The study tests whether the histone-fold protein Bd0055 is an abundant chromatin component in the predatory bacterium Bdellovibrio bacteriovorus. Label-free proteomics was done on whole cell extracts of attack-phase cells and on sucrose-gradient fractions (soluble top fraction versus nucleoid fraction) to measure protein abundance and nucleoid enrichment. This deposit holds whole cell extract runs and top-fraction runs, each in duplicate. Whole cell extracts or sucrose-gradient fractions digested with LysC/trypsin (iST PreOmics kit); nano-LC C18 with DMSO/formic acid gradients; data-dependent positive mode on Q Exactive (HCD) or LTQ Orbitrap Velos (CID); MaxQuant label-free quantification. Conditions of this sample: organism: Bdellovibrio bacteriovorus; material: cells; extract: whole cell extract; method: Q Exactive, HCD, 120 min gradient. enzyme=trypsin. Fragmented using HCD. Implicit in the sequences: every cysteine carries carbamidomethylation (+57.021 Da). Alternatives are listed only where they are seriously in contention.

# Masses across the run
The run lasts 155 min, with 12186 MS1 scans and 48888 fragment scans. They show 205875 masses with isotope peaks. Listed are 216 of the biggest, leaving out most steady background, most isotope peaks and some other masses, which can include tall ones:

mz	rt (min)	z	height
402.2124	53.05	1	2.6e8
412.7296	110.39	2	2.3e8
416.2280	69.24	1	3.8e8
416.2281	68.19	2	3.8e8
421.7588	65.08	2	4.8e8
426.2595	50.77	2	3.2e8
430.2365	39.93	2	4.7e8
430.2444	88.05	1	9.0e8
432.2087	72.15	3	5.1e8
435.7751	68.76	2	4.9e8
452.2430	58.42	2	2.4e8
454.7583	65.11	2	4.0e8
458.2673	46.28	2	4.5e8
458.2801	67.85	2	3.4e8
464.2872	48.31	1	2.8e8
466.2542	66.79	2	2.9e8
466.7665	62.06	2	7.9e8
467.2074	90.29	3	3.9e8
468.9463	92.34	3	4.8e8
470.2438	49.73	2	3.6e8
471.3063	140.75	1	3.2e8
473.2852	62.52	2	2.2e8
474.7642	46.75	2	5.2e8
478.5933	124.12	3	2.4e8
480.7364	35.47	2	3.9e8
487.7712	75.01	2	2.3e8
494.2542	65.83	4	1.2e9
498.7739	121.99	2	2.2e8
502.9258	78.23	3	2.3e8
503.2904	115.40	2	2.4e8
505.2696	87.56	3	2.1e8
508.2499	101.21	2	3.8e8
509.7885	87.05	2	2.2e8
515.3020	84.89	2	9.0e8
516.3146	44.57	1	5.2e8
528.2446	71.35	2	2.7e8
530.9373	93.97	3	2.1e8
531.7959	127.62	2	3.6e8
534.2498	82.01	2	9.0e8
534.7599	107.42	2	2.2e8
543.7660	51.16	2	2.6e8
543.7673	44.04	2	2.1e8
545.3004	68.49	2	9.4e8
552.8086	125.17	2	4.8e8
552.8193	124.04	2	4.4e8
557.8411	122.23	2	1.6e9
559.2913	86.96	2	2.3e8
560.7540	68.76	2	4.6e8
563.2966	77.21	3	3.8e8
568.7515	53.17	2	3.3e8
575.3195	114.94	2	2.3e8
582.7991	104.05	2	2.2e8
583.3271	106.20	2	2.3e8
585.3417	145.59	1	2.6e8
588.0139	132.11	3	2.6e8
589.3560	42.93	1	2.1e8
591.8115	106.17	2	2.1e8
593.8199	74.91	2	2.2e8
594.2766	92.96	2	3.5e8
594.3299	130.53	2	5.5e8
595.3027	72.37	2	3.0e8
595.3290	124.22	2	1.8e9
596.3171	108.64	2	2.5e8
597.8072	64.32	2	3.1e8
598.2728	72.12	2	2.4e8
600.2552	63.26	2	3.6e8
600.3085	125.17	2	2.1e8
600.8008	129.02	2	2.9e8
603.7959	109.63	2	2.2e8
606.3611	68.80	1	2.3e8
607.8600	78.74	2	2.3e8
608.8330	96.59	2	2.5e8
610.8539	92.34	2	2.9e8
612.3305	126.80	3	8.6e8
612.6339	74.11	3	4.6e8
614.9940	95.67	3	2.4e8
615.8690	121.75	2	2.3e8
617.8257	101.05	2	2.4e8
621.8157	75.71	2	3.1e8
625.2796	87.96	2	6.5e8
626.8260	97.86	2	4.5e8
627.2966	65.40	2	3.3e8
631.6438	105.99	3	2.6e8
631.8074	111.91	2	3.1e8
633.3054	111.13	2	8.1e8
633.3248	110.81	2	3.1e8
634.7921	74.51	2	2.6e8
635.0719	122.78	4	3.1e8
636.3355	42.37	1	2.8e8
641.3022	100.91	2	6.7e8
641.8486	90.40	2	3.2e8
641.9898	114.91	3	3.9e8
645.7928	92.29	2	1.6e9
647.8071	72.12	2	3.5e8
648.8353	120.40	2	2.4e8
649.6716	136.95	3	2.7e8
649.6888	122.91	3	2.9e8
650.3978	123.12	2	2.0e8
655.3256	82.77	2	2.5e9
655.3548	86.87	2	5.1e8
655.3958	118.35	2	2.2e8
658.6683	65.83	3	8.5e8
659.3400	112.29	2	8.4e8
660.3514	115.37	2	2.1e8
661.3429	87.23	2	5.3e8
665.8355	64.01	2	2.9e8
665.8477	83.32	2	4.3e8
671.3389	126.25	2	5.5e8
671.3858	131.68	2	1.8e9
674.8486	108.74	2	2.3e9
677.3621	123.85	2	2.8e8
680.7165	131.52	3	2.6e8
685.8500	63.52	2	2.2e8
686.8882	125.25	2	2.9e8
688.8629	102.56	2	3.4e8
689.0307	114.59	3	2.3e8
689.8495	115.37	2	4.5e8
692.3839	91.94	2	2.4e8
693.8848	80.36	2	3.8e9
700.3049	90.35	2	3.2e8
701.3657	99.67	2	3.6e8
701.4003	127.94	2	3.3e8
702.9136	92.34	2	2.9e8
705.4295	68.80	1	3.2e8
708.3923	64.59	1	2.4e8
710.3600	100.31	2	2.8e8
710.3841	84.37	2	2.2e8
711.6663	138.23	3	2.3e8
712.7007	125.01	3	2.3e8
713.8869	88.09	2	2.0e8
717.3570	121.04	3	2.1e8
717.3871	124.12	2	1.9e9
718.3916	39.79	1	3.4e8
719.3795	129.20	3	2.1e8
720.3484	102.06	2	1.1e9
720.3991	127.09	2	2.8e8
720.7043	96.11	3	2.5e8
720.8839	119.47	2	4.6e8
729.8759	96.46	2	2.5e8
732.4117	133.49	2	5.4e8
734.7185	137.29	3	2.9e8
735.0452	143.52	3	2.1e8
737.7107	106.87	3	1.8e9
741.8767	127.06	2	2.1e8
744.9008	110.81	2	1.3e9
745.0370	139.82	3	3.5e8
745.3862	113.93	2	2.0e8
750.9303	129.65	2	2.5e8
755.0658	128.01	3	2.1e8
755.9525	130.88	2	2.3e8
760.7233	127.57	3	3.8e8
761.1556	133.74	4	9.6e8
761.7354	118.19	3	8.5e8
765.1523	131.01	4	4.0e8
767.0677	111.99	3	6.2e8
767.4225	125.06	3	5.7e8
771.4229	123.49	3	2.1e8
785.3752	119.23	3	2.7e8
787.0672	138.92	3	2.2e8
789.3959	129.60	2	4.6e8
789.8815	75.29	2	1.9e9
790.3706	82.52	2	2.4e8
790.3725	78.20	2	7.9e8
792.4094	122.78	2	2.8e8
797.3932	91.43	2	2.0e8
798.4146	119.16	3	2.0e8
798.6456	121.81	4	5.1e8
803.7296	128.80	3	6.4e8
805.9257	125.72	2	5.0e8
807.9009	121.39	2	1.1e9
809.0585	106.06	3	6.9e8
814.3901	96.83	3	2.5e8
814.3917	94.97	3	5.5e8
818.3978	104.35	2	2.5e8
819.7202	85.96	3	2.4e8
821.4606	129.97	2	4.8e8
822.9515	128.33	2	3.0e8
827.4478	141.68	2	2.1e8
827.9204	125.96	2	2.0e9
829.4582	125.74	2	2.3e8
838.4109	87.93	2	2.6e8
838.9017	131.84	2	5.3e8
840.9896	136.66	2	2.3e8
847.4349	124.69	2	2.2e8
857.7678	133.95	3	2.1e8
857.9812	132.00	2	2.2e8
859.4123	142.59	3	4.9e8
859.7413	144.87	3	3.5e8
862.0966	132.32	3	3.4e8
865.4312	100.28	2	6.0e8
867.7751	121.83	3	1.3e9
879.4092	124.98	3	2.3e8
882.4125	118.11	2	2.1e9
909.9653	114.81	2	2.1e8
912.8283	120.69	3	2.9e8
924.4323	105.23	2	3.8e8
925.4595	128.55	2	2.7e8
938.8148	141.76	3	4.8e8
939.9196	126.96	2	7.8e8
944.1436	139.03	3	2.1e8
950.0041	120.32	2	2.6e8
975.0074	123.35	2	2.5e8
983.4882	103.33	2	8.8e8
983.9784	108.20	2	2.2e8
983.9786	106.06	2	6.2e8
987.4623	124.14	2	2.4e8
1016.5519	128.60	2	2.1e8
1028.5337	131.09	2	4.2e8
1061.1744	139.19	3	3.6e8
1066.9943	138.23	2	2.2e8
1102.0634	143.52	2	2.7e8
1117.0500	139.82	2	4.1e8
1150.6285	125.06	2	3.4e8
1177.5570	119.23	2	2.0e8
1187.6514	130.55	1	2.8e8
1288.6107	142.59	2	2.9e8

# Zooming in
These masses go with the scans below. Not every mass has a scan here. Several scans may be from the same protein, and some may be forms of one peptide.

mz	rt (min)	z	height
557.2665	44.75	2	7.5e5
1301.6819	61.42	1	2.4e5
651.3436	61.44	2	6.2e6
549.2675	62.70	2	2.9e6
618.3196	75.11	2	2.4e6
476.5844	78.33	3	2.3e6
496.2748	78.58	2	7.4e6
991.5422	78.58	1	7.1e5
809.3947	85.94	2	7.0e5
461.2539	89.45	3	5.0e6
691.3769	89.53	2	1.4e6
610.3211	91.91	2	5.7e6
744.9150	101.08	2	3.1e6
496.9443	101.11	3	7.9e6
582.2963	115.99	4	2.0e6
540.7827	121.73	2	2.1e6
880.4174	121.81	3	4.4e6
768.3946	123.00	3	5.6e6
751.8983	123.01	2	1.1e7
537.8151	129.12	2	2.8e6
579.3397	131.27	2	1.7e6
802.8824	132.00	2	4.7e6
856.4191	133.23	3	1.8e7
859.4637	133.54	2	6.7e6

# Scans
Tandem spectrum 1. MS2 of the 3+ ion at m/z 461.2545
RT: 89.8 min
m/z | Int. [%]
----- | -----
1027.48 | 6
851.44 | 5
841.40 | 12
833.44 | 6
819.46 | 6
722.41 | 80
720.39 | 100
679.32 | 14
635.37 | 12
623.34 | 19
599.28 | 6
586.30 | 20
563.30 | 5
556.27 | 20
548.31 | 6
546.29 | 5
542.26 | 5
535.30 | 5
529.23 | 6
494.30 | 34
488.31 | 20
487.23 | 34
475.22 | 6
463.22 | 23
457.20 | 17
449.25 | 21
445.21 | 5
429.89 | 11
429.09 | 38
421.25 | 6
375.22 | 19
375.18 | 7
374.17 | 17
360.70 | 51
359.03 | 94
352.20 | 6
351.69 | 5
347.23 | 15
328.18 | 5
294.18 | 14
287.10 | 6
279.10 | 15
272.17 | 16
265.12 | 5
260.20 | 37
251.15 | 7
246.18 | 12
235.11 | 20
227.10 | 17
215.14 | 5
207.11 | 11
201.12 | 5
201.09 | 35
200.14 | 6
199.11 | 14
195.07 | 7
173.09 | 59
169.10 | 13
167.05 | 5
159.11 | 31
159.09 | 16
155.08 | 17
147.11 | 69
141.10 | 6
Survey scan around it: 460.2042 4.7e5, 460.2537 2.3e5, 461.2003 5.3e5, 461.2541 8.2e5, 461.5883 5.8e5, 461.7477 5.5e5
Peptide: NPTLHVPEFTVK
Est. probability: 0.99
Interpreted peaks: 147.11 (y1), 195.07 (b2-NH3), 246.18 (y2), 347.23 (y3), 351.69 (y6-H2O 2+), 352.20 (int(TLH)), 360.70 (y6 2+), 374.17 (int(PEF)), 449.25 (int(PTLH)), 475.22 (int(PEFT)), 494.30 (y4), 535.30 (y9 2+), 563.30 (b5), 623.34 (y5), 720.39 (y6), 819.46 (y7)

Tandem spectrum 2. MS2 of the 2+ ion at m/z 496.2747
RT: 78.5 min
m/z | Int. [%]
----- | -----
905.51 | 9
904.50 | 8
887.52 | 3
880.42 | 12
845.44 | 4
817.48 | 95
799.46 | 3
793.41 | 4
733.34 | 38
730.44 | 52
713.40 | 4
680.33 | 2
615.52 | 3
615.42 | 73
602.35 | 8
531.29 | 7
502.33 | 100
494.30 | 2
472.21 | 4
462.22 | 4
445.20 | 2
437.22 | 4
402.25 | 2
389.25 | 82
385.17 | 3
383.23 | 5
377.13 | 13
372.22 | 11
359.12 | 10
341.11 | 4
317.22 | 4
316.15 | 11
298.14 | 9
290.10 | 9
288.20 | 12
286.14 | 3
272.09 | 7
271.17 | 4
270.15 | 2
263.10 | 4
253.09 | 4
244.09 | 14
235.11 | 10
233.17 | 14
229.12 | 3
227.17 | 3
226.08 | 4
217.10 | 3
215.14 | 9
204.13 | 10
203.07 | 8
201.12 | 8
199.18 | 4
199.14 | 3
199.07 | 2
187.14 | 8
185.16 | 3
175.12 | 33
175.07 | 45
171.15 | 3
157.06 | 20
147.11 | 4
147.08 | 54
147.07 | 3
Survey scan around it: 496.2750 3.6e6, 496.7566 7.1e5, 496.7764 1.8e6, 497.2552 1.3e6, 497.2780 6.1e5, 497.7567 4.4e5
Peptide: SSSDLITIR
Est. probability: 0.99
Interpreted peaks: 147.08 (a2), 157.06 (b2-H2O), 175.07 (b2), 175.12 (y1), 187.14 (int(IT-CO)), 199.18 (int(LI-CO)), 201.12 (int(DL-CO)), 203.07 (int(SD)), 215.14 (int(IT)), 227.17 (int(LI)), 229.12 (int(DL)), 244.09 (b3-H2O), 271.17 (y2-NH3), 272.09 (int(SSD-H2O)), 288.20 (y2), 290.10 (int(SSD)), 298.14 (int(SDL-H2O)), 316.15 (int(SDL)), 359.12 (b4-H2O), 372.22 (y3-NH3), 377.13 (b4), 389.25 (y3), 472.21 (b5-H2O), 502.33 (y4), 615.42 (y5), 730.44 (y6), 799.46 (y7-H2O), 817.48 (y7), 904.50 (y8), 905.51 (y8 isotope)

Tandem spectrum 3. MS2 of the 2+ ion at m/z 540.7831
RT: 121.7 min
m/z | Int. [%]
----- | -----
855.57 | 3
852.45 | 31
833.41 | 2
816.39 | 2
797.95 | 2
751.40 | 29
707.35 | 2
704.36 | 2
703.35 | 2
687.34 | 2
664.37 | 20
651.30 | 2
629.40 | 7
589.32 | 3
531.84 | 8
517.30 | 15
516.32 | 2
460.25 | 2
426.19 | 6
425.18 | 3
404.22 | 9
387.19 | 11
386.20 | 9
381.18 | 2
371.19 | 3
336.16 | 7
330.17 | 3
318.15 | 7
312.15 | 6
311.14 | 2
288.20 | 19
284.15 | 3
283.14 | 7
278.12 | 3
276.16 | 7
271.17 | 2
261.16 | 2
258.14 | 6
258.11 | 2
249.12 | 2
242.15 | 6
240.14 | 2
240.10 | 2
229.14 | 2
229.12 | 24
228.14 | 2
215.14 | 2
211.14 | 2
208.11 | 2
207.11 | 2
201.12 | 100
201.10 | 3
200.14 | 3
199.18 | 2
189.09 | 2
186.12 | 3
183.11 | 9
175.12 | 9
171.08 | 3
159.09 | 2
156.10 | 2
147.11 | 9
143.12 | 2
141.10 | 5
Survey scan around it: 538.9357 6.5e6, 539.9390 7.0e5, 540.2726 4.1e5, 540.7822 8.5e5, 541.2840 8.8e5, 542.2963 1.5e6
Peptide: DLTSFLQEK
Est. probability: 0.99
Interpreted peaks: 147.11 (y1), 171.08 (int(TS-H2O)), 189.09 (int(TS)), 201.12 (a2), 215.14 (int(LT)), 229.12 (b2), 240.10 (int(QE-H2O)), 242.15 (int(LQ)), 258.11 (int(QE)), 258.14 (y2-H2O), 261.16 (int(FL)), 276.16 (y2), 312.15 (b3-H2O), 318.15 (int(TSF-H2O)), 330.17 (b3), 336.16 (int(TSF)), 371.19 (int(LQE)), 386.20 (y3-H2O), 387.19 (y3-NH3), 404.22 (y3), 517.30 (y4), 664.37 (y5), 751.40 (y6), 852.45 (y7)

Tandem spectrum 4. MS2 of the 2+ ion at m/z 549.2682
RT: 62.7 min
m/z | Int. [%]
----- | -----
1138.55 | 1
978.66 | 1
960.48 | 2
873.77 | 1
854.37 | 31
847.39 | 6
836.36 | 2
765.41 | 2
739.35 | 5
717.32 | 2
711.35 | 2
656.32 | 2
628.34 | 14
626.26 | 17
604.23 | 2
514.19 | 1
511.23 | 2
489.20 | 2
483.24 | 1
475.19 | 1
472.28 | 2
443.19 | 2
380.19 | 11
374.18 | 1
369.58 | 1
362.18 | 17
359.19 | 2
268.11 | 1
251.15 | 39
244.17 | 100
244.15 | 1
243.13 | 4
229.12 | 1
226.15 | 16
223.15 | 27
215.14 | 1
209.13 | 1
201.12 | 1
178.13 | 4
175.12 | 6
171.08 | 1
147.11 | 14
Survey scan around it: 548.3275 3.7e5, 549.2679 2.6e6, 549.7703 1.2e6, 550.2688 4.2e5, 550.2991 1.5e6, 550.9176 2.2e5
Peptide: HLEMDIDPK
Est. probability: 0.99
Interpreted peaks: 147.11 (y1), 201.12 (int(DI-CO)), 215.14 (int(LE-CO)), 223.15 (a2), 226.15 (y2-H2O), 229.12 (int(DI)), 243.13 (int(LE)), 244.17 (y2), 251.15 (b2), 359.19 (y3), 362.18 (b3-H2O), 374.18 (int(LEM)), 380.19 (b3), 472.28 (y4), 475.19 (int(MDID)), 511.23 (b4), 626.26 (b5), 711.35 (a6), 739.35 (b6), 836.36 (b7-H2O), 847.39 (y7), 854.37 (b7), 960.48 (y8)

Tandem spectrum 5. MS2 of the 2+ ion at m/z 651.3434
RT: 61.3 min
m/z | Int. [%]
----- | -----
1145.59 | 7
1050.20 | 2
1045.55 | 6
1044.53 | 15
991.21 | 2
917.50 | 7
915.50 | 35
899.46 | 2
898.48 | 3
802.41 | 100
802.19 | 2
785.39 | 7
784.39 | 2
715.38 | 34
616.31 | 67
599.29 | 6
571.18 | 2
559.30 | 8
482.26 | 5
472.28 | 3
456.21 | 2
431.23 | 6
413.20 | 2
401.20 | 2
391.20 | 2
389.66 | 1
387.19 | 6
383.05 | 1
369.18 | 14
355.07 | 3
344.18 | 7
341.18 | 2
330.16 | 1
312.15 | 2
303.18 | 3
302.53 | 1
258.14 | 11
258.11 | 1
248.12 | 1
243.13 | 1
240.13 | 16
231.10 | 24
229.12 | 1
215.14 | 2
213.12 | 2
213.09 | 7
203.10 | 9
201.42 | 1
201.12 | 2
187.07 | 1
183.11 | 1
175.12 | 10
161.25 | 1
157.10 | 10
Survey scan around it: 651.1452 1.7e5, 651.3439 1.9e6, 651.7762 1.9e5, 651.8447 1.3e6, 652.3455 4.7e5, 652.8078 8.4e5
Peptide: GVTELSVGQQQR
Est. probability: 0.99
Interpreted peaks: 157.10 (b2), 175.12 (y1), 183.11 (int(VT-H2O)), 201.12 (int(VT)), 203.10 (int(TE-CO)), 213.09 (int(TE-H2O)), 215.14 (int(EL-CO)), 231.10 (int(TE)), 240.13 (b3-H2O), 243.13 (int(EL)), 258.14 (b3), 303.18 (y2), 312.15 (int(VTE-H2O)), 330.16 (int(VTE)), 344.18 (int(TEL)), 369.18 (b4-H2O), 387.19 (b4), 431.23 (y3), 482.26 (b5-H2O), 559.30 (y4), 599.29 (y5-NH3), 616.31 (y5), 715.38 (y6), 785.39 (y7-NH3), 802.41 (y7), 915.50 (y8), 1044.53 (y9), 1145.59 (y10)

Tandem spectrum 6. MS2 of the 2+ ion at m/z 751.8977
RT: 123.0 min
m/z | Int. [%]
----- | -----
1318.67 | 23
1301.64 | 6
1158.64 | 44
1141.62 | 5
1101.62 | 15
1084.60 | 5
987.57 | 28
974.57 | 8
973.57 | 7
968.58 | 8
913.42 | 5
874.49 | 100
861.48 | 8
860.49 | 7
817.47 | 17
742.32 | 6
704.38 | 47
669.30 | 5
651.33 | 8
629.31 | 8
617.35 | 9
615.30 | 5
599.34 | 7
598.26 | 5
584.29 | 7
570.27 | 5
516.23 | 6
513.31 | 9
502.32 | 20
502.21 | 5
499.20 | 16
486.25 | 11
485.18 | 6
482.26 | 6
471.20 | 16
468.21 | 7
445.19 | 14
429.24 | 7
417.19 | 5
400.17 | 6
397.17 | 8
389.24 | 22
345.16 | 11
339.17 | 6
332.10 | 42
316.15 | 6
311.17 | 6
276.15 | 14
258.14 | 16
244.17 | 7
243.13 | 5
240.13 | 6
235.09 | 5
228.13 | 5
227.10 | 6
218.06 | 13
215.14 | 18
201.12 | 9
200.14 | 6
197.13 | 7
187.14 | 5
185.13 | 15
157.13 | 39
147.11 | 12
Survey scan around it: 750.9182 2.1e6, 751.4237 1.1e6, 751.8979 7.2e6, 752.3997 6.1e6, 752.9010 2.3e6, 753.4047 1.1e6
Peptide: ALCGNLGISDLLEK
Est. probability: 0.99
Interpreted peaks: 147.11 (y1), 157.13 (a2), 185.13 (b2), 200.14 (int(NL-CO)), 201.12 (int(IS)), 215.14 (int(LE-CO)), 218.06 (int(CG)), 228.13 (int(NL)), 243.13 (int(LE)), 258.14 (y2-H2O), 276.15 (y2), 316.15 (int(ISD)), 332.10 (int(CGN)), 345.16 (b3), 389.24 (y3), 429.24 (y8-NH3 2+), 445.19 (int(LCGN)), 499.20 (b5-NH3), 502.32 (y4), 516.23 (b5), 599.34 (y5-H2O), 617.35 (y5), 629.31 (b6), 651.33 (y12-NH3 2+), 669.30 (b7-NH3), 704.38 (y6), 817.47 (y7), 874.49 (y8), 987.57 (y9), 1084.60 (y10-NH3), 1101.62 (y10), 1141.62 (y11-NH3), 1158.64 (y11), 1301.64 (y12-NH3), 1318.67 (y12)

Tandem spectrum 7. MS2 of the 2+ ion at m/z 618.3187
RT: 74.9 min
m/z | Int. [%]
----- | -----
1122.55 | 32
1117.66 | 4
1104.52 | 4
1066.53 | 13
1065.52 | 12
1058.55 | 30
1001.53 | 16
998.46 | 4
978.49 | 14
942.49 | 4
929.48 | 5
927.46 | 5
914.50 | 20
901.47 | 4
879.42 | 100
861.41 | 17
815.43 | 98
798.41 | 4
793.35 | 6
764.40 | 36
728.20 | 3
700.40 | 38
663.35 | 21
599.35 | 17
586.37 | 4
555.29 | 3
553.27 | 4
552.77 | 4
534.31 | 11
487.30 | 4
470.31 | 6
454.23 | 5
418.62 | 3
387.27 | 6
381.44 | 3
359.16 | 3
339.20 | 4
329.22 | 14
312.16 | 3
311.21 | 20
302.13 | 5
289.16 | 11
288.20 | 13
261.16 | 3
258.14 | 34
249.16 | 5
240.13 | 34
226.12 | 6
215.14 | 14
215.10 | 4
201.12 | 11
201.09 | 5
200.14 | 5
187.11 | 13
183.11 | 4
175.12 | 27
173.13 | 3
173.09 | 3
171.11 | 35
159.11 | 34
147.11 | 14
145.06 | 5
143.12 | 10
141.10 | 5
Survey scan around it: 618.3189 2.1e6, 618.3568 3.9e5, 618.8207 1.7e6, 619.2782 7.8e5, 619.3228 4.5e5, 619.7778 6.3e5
Peptide: LGSVDTEM[Oxidation]VIR
Est. probability: 0.99
Interpreted peaks: 143.12 (a2), 145.06 (int(GS)), 159.11 (int(SV-CO)), 171.11 (b2), 175.12 (y1), 187.11 (int(SV)), 215.10 (int(VD)), 240.13 (b3-H2O), 258.14 (b3), 288.20 (y2), 302.13 (int(SVD)), 339.20 (b4-H2O), 359.16 (int(GSVD)), 387.27 (y3), 454.23 (b5-H2O), 470.31 (y4-CH4SO), 534.31 (y4), 552.77 (y10-H2O 2+), 553.27 (y10-NH3 2+), 599.35 (y5-CH4SO), 663.35 (y5), 700.40 (y6-CH4SO), 764.40 (y6), 815.43 (y7-CH4SO), 861.41 (y7-H2O), 879.42 (y7), 914.50 (y8-CH4SO), 978.49 (y8), 1001.53 (y9-CH4SO), 1058.55 (y10-CH4SO), 1065.52 (y9), 1066.53 (y9 isotope), 1104.52 (y10-H2O), 1122.55 (y10)

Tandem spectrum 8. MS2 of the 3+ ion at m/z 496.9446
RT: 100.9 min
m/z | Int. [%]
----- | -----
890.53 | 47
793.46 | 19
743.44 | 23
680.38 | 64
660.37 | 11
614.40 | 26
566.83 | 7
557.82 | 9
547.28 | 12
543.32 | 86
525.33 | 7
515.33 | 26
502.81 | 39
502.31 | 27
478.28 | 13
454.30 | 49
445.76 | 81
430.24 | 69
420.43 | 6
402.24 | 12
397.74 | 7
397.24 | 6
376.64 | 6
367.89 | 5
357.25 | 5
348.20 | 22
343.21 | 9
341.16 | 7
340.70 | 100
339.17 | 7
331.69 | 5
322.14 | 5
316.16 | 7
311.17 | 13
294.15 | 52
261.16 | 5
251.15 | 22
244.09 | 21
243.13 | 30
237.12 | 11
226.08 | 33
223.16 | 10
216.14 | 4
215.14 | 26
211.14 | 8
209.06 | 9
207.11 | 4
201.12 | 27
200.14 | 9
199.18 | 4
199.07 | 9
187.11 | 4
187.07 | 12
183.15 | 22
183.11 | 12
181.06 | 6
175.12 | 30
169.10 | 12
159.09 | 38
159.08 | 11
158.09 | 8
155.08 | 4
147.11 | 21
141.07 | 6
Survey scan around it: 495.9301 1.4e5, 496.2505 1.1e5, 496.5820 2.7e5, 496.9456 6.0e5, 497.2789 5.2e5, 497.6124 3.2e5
Peptide: ENIELPLHLSPAR
Est. probability: 0.99
Interpreted peaks: 158.09 (y1-NH3), 169.10 (int(PA)), 175.12 (y1), 183.11 (int(LS-H2O)), 183.15 (int(LP-CO)), 201.12 (int(LS)), 207.11 (y4-NH3 2+), 211.14 (int(LP)), 215.14 (int(IE-CO)), 223.16 (int(LH-CO)), 226.08 (b2-H2O), 243.13 (int(IE)), 244.09 (b2), 251.15 (int(LH)), 331.69 (y6-H2O 2+), 339.17 (b3-H2O), 340.70 (y6 2+), 343.21 (y3), 348.20 (int(PLH)), 397.24 (y7 2+), 430.24 (y4), 445.76 (y8 2+), 502.31 (y9 2+), 543.32 (y5), 557.82 (y10-H2O 2+), 566.83 (y10 2+), 680.38 (y6), 793.46 (y7)

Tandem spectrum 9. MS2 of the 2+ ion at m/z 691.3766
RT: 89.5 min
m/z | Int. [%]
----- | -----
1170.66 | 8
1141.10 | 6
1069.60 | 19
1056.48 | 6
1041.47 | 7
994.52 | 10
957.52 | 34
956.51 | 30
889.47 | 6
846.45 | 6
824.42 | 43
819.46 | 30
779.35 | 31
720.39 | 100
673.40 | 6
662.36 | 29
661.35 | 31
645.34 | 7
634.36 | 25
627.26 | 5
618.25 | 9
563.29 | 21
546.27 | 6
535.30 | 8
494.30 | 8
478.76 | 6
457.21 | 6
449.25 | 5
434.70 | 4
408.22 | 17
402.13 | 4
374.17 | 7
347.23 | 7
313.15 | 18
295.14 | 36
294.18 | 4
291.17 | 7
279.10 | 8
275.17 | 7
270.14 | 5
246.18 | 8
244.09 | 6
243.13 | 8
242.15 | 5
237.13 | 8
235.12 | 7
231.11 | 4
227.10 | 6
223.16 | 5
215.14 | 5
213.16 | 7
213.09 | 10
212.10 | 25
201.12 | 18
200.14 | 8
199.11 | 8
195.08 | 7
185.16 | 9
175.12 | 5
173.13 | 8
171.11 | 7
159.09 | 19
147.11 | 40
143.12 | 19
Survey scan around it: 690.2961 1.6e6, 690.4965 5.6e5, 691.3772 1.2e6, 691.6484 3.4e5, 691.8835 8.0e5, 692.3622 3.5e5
The same neutral mass as scan 1, at another charge and at about the same time. Recurring here: that scan's b5, y1, y2, y3, y4, y6, y7 and y9 2+.
Peptide: NPTLHVPEFTVK
Est. probability: 0.99
Interpreted peaks: 147.11 (y1), 171.11 (int(PT-CO)), 173.13 (int(TV-CO)), 195.08 (b2-NH3), 199.11 (int(PT)), 201.12 (int(TV)), 212.10 (b2), 215.14 (int(TL)), 227.10 (int(PE)), 237.13 (int(HV)), 246.18 (y2), 295.14 (b3-H2O), 313.15 (b3), 347.23 (y3), 374.17 (int(PEF)), 408.22 (b4-H2O), 449.25 (int(PTLH)), 478.76 (y8 2+), 494.30 (y4), 535.30 (y9 2+), 546.27 (b5-NH3), 563.29 (b5), 634.36 (y11 2+), 645.34 (b6-NH3), 662.36 (b6), 720.39 (y6), 819.46 (y7), 956.51 (y8), 957.52 (y8 isotope), 1069.60 (y9), 1170.66 (y10)

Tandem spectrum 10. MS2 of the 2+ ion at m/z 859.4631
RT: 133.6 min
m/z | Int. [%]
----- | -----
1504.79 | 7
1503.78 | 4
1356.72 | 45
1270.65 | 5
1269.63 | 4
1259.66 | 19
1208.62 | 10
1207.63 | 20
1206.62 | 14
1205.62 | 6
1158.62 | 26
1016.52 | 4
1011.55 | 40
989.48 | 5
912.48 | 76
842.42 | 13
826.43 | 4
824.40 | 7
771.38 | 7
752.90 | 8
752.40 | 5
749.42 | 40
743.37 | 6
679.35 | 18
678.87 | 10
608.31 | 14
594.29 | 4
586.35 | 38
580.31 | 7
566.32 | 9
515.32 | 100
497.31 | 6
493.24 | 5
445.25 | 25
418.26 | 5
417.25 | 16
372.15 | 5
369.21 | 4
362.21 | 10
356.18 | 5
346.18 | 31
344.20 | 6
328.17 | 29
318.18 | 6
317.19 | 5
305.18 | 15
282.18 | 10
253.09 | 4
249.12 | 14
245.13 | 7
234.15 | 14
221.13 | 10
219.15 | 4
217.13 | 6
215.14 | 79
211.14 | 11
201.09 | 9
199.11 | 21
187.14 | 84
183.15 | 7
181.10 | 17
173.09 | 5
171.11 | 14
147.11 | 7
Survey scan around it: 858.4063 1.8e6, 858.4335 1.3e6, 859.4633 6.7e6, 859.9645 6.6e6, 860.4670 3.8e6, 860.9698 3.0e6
Peptide: TLFPTFVYYAPLASK
Est. probability: 0.99
Interpreted peaks: 147.11 (y1), 171.11 (int(PT-CO)), 181.10 (int(PT-H2O)), 183.15 (int(PL-CO)), 187.14 (a2), 199.11 (int(PT)), 211.14 (int(PL)), 215.14 (b2), 217.13 (int(FP-CO)), 221.13 (int(TF-CO)), 234.15 (y2), 245.13 (int(FP)), 249.12 (int(TF)), 282.18 (int(APL)), 305.18 (y3), 328.17 (int(FPT-H2O)), 344.20 (b3-H2O), 346.18 (int(FPT)), 362.21 (b3), 369.21 (int(PLAS)), 418.26 (y4), 445.25 (int(PTFV)), 493.24 (int(FPTF)), 497.31 (y5-H2O), 515.32 (y5), 586.35 (y6), 608.31 (int(PTFVY)), 678.87 (y12 2+), 749.42 (y7), 752.40 (y13 2+), 752.90 (y13 2+ isotope), 771.38 (int(PTFVYY)), 912.48 (y8), 1011.55 (y9), 1158.62 (y10), 1259.66 (y11), 1356.72 (y12), 1503.78 (y13), 1504.79 (y13 isotope)

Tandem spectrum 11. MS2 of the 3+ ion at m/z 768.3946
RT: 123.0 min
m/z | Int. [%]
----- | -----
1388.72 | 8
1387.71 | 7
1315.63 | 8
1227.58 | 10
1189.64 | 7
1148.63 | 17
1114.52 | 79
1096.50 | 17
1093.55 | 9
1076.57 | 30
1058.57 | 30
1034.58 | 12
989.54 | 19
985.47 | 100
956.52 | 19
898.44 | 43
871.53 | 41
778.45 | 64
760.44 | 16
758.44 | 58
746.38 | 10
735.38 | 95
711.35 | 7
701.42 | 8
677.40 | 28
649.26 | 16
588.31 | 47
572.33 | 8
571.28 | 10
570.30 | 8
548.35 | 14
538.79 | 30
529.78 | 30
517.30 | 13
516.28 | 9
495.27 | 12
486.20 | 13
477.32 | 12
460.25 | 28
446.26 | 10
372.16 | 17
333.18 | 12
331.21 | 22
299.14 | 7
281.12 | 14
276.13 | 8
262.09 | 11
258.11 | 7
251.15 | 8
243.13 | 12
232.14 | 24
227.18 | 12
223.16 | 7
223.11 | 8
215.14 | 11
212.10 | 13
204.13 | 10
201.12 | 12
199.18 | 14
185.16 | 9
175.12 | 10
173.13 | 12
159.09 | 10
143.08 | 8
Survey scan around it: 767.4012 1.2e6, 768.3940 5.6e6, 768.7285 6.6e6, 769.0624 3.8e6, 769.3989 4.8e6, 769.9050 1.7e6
Peptide: LLIHAETPNSLESYFQEVGR
Est. probability: 0.99
Interpreted peaks: 173.13 (int(SL-CO)), 175.12 (y1), 199.18 (a2), 201.12 (int(SL)), 212.10 (int(PN)), 215.14 (int(LE-CO)), 223.16 (int(IH-CO)), 227.18 (b2), 232.14 (y2), 243.13 (int(LE)), 251.15 (int(IH)), 258.11 (int(QE)), 276.13 (int(FQ)), 281.12 (int(PNS-H2O)), 299.14 (int(PNS)), 331.21 (y3), 460.25 (y4), 477.32 (b4), 495.27 (b9 2+), 529.78 (b10-H2O 2+), 538.79 (b10 2+), 548.35 (b5), 570.30 (y5-H2O), 571.28 (y5-NH3), 588.31 (y5), 677.40 (b6), 735.38 (y6), 760.44 (b7-H2O), 778.45 (b7), 898.44 (y7), 985.47 (y8), 989.54 (b9), 1058.57 (b10-H2O), 1076.57 (b10), 1096.50 (y9-H2O), 1114.52 (y9), 1387.71 (b13-H2O), 1388.72 (b13-H2O isotope)

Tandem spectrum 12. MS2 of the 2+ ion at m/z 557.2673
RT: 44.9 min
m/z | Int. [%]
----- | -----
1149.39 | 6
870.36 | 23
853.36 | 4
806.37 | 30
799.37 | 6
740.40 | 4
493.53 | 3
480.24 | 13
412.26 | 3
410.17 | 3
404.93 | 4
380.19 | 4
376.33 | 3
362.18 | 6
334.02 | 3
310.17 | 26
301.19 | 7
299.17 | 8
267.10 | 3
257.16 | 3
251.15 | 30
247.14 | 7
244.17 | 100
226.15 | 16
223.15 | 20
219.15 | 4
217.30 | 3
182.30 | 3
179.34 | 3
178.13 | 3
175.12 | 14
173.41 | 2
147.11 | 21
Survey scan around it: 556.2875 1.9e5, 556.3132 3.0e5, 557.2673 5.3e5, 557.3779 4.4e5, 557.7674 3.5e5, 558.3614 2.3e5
Against scan 4, this peptide measures about 16.00 Da heavier. Shared peaks include that scan's b2, b3, y1 and y2. Moved by the same mass: that scan's b7 to 870.36.
Peptide: HLEM[Oxidation]DIDPK
Est. probability: 0.95
Interpreted peaks: 147.11 (y1), 223.15 (a2), 226.15 (y2-H2O), 244.17 (y2), 251.15 (b2), 362.18 (b3-H2O), 380.19 (b3), 806.37 (b7-CH4SO), 870.36 (b7)

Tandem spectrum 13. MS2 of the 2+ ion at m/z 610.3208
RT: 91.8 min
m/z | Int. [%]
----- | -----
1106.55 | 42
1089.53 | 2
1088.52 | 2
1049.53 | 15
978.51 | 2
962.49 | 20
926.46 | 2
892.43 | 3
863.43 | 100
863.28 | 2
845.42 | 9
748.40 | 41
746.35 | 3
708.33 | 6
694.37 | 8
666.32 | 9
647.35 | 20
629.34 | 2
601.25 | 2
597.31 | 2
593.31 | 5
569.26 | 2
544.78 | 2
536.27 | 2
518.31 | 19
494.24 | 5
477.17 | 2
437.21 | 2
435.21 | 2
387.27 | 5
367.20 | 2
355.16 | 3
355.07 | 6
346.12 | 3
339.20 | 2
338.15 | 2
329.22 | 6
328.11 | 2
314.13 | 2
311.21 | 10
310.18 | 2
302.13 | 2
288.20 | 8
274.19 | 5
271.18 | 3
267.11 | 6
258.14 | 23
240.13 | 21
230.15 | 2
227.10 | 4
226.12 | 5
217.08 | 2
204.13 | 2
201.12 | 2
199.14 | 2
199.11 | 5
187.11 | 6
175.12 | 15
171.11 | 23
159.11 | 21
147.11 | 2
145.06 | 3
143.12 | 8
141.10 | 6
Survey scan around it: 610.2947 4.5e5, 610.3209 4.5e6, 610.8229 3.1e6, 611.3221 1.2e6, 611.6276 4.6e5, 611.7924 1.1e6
Relative to scan 7, this peptide measures about 16.00 Da lighter. Recurring here: that scan's b2, b3, y1, y2 and y3. Moved by the same mass: that scan's y4 to 518.31, y5 to 647.35, y6 to 748.40, y7 to 863.43, y8 to 962.49.
Peptide: LGSVDTEMVIR
Est. probability: 0.99
Interpreted peaks: 143.12 (a2), 145.06 (int(GS)), 159.11 (int(SV-CO)), 171.11 (b2), 175.12 (y1), 187.11 (int(SV)), 217.08 (int(DT)), 230.15 (a3), 240.13 (b3-H2O), 258.14 (b3), 271.18 (y2-NH3), 288.20 (y2), 302.13 (int(SVD)), 328.11 (int(DTE-H2O)), 339.20 (b4-H2O), 346.12 (int(DTE)), 387.27 (y3), 477.17 (int(DTEM)), 518.31 (y4), 544.78 (y10-H2O 2+), 629.34 (y5-H2O), 647.35 (y5), 748.40 (y6), 845.42 (y7-H2O), 863.43 (y7), 962.49 (y8), 1049.53 (y9), 1089.53 (y10-NH3), 1106.55 (y10)
Probable co-eluting peptide: HEAVGVDLDPEPMAYGK (3+, m/z 609.96): 147.11 (y1), 204.13 (y2), 267.11 (b2), 338.15 (b3), 367.20 (y3), 437.21 (b4), 666.32 (y6), 708.33 (b7)

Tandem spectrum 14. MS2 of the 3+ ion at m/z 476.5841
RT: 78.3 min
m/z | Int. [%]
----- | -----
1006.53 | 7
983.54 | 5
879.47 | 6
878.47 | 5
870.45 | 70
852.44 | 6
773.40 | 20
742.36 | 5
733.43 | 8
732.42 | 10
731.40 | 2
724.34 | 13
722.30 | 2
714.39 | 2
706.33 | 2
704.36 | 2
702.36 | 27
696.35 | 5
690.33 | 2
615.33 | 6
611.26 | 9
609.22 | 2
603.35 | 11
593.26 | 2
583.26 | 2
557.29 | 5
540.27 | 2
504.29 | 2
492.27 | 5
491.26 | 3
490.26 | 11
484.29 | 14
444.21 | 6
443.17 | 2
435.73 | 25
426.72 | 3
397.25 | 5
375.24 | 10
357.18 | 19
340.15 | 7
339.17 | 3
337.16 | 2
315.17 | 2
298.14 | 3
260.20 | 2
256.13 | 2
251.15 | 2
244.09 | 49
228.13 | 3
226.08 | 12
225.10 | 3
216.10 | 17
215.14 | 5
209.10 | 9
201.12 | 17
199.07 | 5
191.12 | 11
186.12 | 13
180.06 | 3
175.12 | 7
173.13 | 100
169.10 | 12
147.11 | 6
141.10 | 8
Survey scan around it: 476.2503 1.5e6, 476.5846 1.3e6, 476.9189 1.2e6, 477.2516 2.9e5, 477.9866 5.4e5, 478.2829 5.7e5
Peptide: NVAHQFQLDSLR
Est. probability: 0.90
Interpreted peaks: 175.12 (y1), 186.12 (a2), 375.24 (y3), 490.26 (y4), 603.35 (y5), 731.40 (y6), 878.47 (y7), 1006.53 (y8)
Probable co-eluting peptide: SLNELPASMSHLK (3+, m/z 476.25): 147.11 (y1), 201.12 (b2), 260.20 (y2), 315.17 (b3), 397.25 (y3), 444.21 (b4), 484.29 (y4), 557.29 (b5), 702.36 (y6), 773.40 (y7), 870.45 (y8), 983.54 (y9)

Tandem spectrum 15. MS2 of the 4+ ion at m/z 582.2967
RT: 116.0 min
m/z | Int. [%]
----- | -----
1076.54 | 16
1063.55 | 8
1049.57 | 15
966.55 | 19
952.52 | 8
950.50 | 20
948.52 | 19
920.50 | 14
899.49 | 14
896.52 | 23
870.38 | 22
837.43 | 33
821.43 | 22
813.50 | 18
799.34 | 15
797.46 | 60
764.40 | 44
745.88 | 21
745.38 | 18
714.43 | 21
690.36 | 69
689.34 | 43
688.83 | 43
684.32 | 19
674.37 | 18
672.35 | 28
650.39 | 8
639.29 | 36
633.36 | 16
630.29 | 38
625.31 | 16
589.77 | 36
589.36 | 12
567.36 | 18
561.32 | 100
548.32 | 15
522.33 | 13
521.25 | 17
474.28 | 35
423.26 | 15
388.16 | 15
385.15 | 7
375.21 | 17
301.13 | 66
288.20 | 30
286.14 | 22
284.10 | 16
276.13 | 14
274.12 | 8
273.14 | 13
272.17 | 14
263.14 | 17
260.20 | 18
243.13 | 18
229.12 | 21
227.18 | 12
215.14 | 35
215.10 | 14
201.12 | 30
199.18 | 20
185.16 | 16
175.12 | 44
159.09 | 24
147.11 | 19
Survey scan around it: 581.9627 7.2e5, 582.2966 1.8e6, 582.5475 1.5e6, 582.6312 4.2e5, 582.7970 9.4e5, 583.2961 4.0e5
Peptide: YHSLEPQEGHVVLFESWLR
Est. probability: 0.99
Interpreted peaks: 159.09 (Imm-W), 175.12 (y1), 201.12 (int(SL)), 215.14 (int(LE-CO)), 243.13 (int(LE)), 273.14 (a2), 274.12 (int(SW)), 288.20 (y2), 301.13 (b2), 388.16 (b3), 474.28 (y3), 561.32 (y4), 589.77 (b10 2+), 630.29 (b5), 639.29 (b11 2+), 672.35 (y5-H2O), 688.83 (b12 2+), 689.34 (b12 2+ isotope), 690.36 (y5), 745.38 (b13 2+), 745.88 (b13 2+ isotope), 837.43 (y6), 950.50 (y7), 1049.57 (y8), 1076.54 (b18 2+)
Probable co-eluting peptide: VDAITDYLPR (2+, m/z 581.81): 215.10 (b2), 272.17 (y2), 286.14 (b3), 548.32 (y4), 764.40 (y6), 948.52 (y8)

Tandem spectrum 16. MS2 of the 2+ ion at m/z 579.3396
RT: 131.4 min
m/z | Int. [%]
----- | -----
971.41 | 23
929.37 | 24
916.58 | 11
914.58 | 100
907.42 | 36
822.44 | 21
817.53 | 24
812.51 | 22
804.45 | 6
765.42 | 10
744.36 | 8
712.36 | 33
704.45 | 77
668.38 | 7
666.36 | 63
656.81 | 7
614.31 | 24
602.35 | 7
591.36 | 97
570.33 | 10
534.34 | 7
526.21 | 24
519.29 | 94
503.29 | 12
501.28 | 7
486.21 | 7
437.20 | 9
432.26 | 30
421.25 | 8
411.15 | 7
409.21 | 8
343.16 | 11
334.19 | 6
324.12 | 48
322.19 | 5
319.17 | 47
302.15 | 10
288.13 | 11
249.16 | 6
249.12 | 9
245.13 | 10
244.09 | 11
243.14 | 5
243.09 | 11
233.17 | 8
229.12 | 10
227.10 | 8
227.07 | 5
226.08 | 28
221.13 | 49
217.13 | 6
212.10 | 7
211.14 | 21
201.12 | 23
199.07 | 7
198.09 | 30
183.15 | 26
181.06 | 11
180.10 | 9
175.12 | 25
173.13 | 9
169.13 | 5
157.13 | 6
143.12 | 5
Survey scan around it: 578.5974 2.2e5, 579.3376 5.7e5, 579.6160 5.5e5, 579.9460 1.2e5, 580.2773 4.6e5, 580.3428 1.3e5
Peptide: QDPLLGLVFR
Est. probability: 0.99
Interpreted peaks: 175.12 (y1), 226.08 (b2-H2O), 227.07 (b2-NH3), 244.09 (b2), 322.19 (y2), 324.12 (b3-NH3), 421.25 (y3), 437.20 (b4-NH3), 534.34 (y4), 570.33 (precursor-H2O 2+), 591.36 (y5), 704.45 (y6), 817.53 (y7), 914.58 (y8)
Probable co-eluting peptide: LDMEEYMGYVENLK (3+, m/z 578.60): 229.12 (b2), 503.29 (y4), 602.35 (y5), 765.42 (y6), 822.44 (y7)

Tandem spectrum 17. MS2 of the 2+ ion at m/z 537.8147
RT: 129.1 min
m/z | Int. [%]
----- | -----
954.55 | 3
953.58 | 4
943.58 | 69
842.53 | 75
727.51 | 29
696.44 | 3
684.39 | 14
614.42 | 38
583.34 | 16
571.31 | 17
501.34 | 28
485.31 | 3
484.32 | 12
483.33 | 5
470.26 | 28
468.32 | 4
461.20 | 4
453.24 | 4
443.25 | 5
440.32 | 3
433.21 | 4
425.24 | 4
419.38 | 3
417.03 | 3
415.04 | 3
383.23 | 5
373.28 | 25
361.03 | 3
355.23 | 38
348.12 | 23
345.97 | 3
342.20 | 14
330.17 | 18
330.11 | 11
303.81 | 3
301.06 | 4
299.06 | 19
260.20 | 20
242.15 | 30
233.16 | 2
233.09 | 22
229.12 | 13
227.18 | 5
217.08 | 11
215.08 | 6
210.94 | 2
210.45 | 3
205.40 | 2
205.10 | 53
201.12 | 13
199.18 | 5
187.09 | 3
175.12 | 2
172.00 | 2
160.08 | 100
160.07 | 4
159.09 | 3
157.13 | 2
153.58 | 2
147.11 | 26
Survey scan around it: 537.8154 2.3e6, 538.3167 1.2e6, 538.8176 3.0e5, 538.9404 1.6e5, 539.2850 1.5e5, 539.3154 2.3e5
Peptide: MTDLLQLLK
Est. probability: 0.99
Interpreted peaks: 147.11 (y1), 199.18 (int(LL-CO)), 201.12 (int(DL-CO)), 205.10 (a2), 215.08 (b2-H2O), 217.08 (int(TD)), 227.18 (int(LL)), 229.12 (int(DL)), 233.09 (b2), 242.15 (int(LQ)), 260.20 (y2), 330.11 (b3-H2O), 330.17 (int(TDL)), 342.20 (int(DLL)), 348.12 (b3), 355.23 (int(LLQ)), 373.28 (y3), 433.21 (a4), 443.25 (int(TDLL)), 461.20 (b4), 468.32 (int(LLQL)), 470.26 (int(DLLQ)), 483.33 (y4-H2O), 501.34 (y4), 614.42 (y5), 727.51 (y6), 842.53 (y7), 943.58 (y8)

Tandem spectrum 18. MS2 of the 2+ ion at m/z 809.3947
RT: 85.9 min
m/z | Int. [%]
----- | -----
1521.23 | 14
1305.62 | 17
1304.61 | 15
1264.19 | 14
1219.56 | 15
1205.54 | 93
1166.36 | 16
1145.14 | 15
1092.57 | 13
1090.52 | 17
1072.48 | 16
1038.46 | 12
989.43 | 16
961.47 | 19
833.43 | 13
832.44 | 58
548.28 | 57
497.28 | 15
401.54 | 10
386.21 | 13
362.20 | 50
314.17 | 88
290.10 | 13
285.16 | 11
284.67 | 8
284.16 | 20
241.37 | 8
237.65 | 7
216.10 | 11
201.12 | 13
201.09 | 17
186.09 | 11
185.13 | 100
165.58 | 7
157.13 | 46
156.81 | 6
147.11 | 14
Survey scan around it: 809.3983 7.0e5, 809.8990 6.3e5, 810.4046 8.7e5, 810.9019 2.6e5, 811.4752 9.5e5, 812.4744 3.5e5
Peptide: IAEVDEEGQVWSQK
Est. probability: 0.99
Interpreted peaks: 147.11 (y1), 157.13 (a2), 185.13 (b2), 186.09 (int(GQ)), 201.09 (int(AE)), 216.10 (int(SQ)), 285.16 (int(GQV)), 314.17 (b3), 362.20 (y3), 548.28 (y4), 832.44 (y7), 961.47 (y8), 1090.52 (y9), 1205.54 (y10), 1304.61 (y11)

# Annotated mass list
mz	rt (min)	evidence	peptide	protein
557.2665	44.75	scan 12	HLEM[Oxidation]DIDPK	Fe2OG dioxygenase domain-containing protein (Q6MLI6)
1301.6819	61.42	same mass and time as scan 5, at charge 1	GVTELSVGQQQR	ABC-type antimicrobial peptide transporter, ATPase component (Q6MNW9)
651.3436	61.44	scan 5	GVTELSVGQQQR	ABC-type antimicrobial peptide transporter, ATPase component (Q6MNW9)
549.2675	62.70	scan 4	HLEMDIDPK	Fe2OG dioxygenase domain-containing protein (Q6MLI6)
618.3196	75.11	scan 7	LGSVDTEM[Oxidation]VIR	ABC-type antimicrobial peptide transporter, ATPase component (Q6MNW9)
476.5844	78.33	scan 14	NVAHQFQLDSLR	DSBA-like thioredoxin domain-containing protein (Q6MMV4)
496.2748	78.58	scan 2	SSSDLITIR	ABC-type antimicrobial peptide transporter, ATPase component (Q6MNW9)
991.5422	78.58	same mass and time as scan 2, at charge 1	SSSDLITIR	ABC-type antimicrobial peptide transporter, ATPase component (Q6MNW9)
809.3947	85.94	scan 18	IAEVDEEGQVWSQK	Fe2OG dioxygenase domain-containing protein (Q6MLI6)
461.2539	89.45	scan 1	NPTLHVPEFTVK	ABC-type antimicrobial peptide transporter, ATPase component (Q6MNW9)
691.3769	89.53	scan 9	NPTLHVPEFTVK	ABC-type antimicrobial peptide transporter, ATPase component (Q6MNW9)
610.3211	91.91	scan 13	LGSVDTEMVIR	ABC-type antimicrobial peptide transporter, ATPase component (Q6MNW9)
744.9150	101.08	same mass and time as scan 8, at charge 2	ENIELPLHLSPAR	ABC-type antimicrobial peptide transporter, ATPase component (Q6MNW9)
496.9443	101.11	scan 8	ENIELPLHLSPAR	ABC-type antimicrobial peptide transporter, ATPase component (Q6MNW9)
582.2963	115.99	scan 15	YHSLEPQEGHVVLFESWLR	Fe2OG dioxygenase domain-containing protein (Q6MLI6)
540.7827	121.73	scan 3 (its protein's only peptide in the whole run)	DLTSFLQEK	blc (rests on one peptide)
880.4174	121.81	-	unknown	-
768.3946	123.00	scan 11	LLIHAETPNSLESYFQEVGR	recQ
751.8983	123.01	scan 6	ALCGNLGISDLLEK	ABC-type antimicrobial peptide transporter, ATPase component (Q6MNW9)
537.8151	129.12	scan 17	MTDLLQLLK	recQ
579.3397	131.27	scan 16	QDPLLGLVFR	DSBA-like thioredoxin domain-containing protein (Q6MMV4)
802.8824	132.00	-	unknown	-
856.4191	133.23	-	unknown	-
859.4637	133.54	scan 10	TLFPTFVYYAPLASK	Fe2OG dioxygenase domain-containing protein (Q6MLI6)

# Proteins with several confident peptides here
- Scans 1, 2, 5, 6, 7, 8, 9 and 13: 6 peptides of ABC-type antimicrobial peptide transporter, ATPase component (Bd1111, Q6MNW9). These scans cover residues 2-10, 21-32, 105-117 and 121-157 of its 229 residues.
- Scans 4, 10, 12, 15 and 18: 4 peptides of Fe2OG dioxygenase domain-containing protein (Bd2023, Q6MLI6). These scans cover residues 4-18, 33-46, 85-93 and 163-181 of its 203 residues.
- Scans 11 and 17: 2 peptides of ATP-dependent DNA helicase RecQ (recQ, Q6MP76). These scans cover residues 1-9 and 300-319 of its 478 residues.
- Scans 14 and 16: 2 peptides of DSBA-like thioredoxin domain-containing protein (Bd1520, Q6MMV4). These scans cover residues 96-105 and 127-138 of its 188 residues.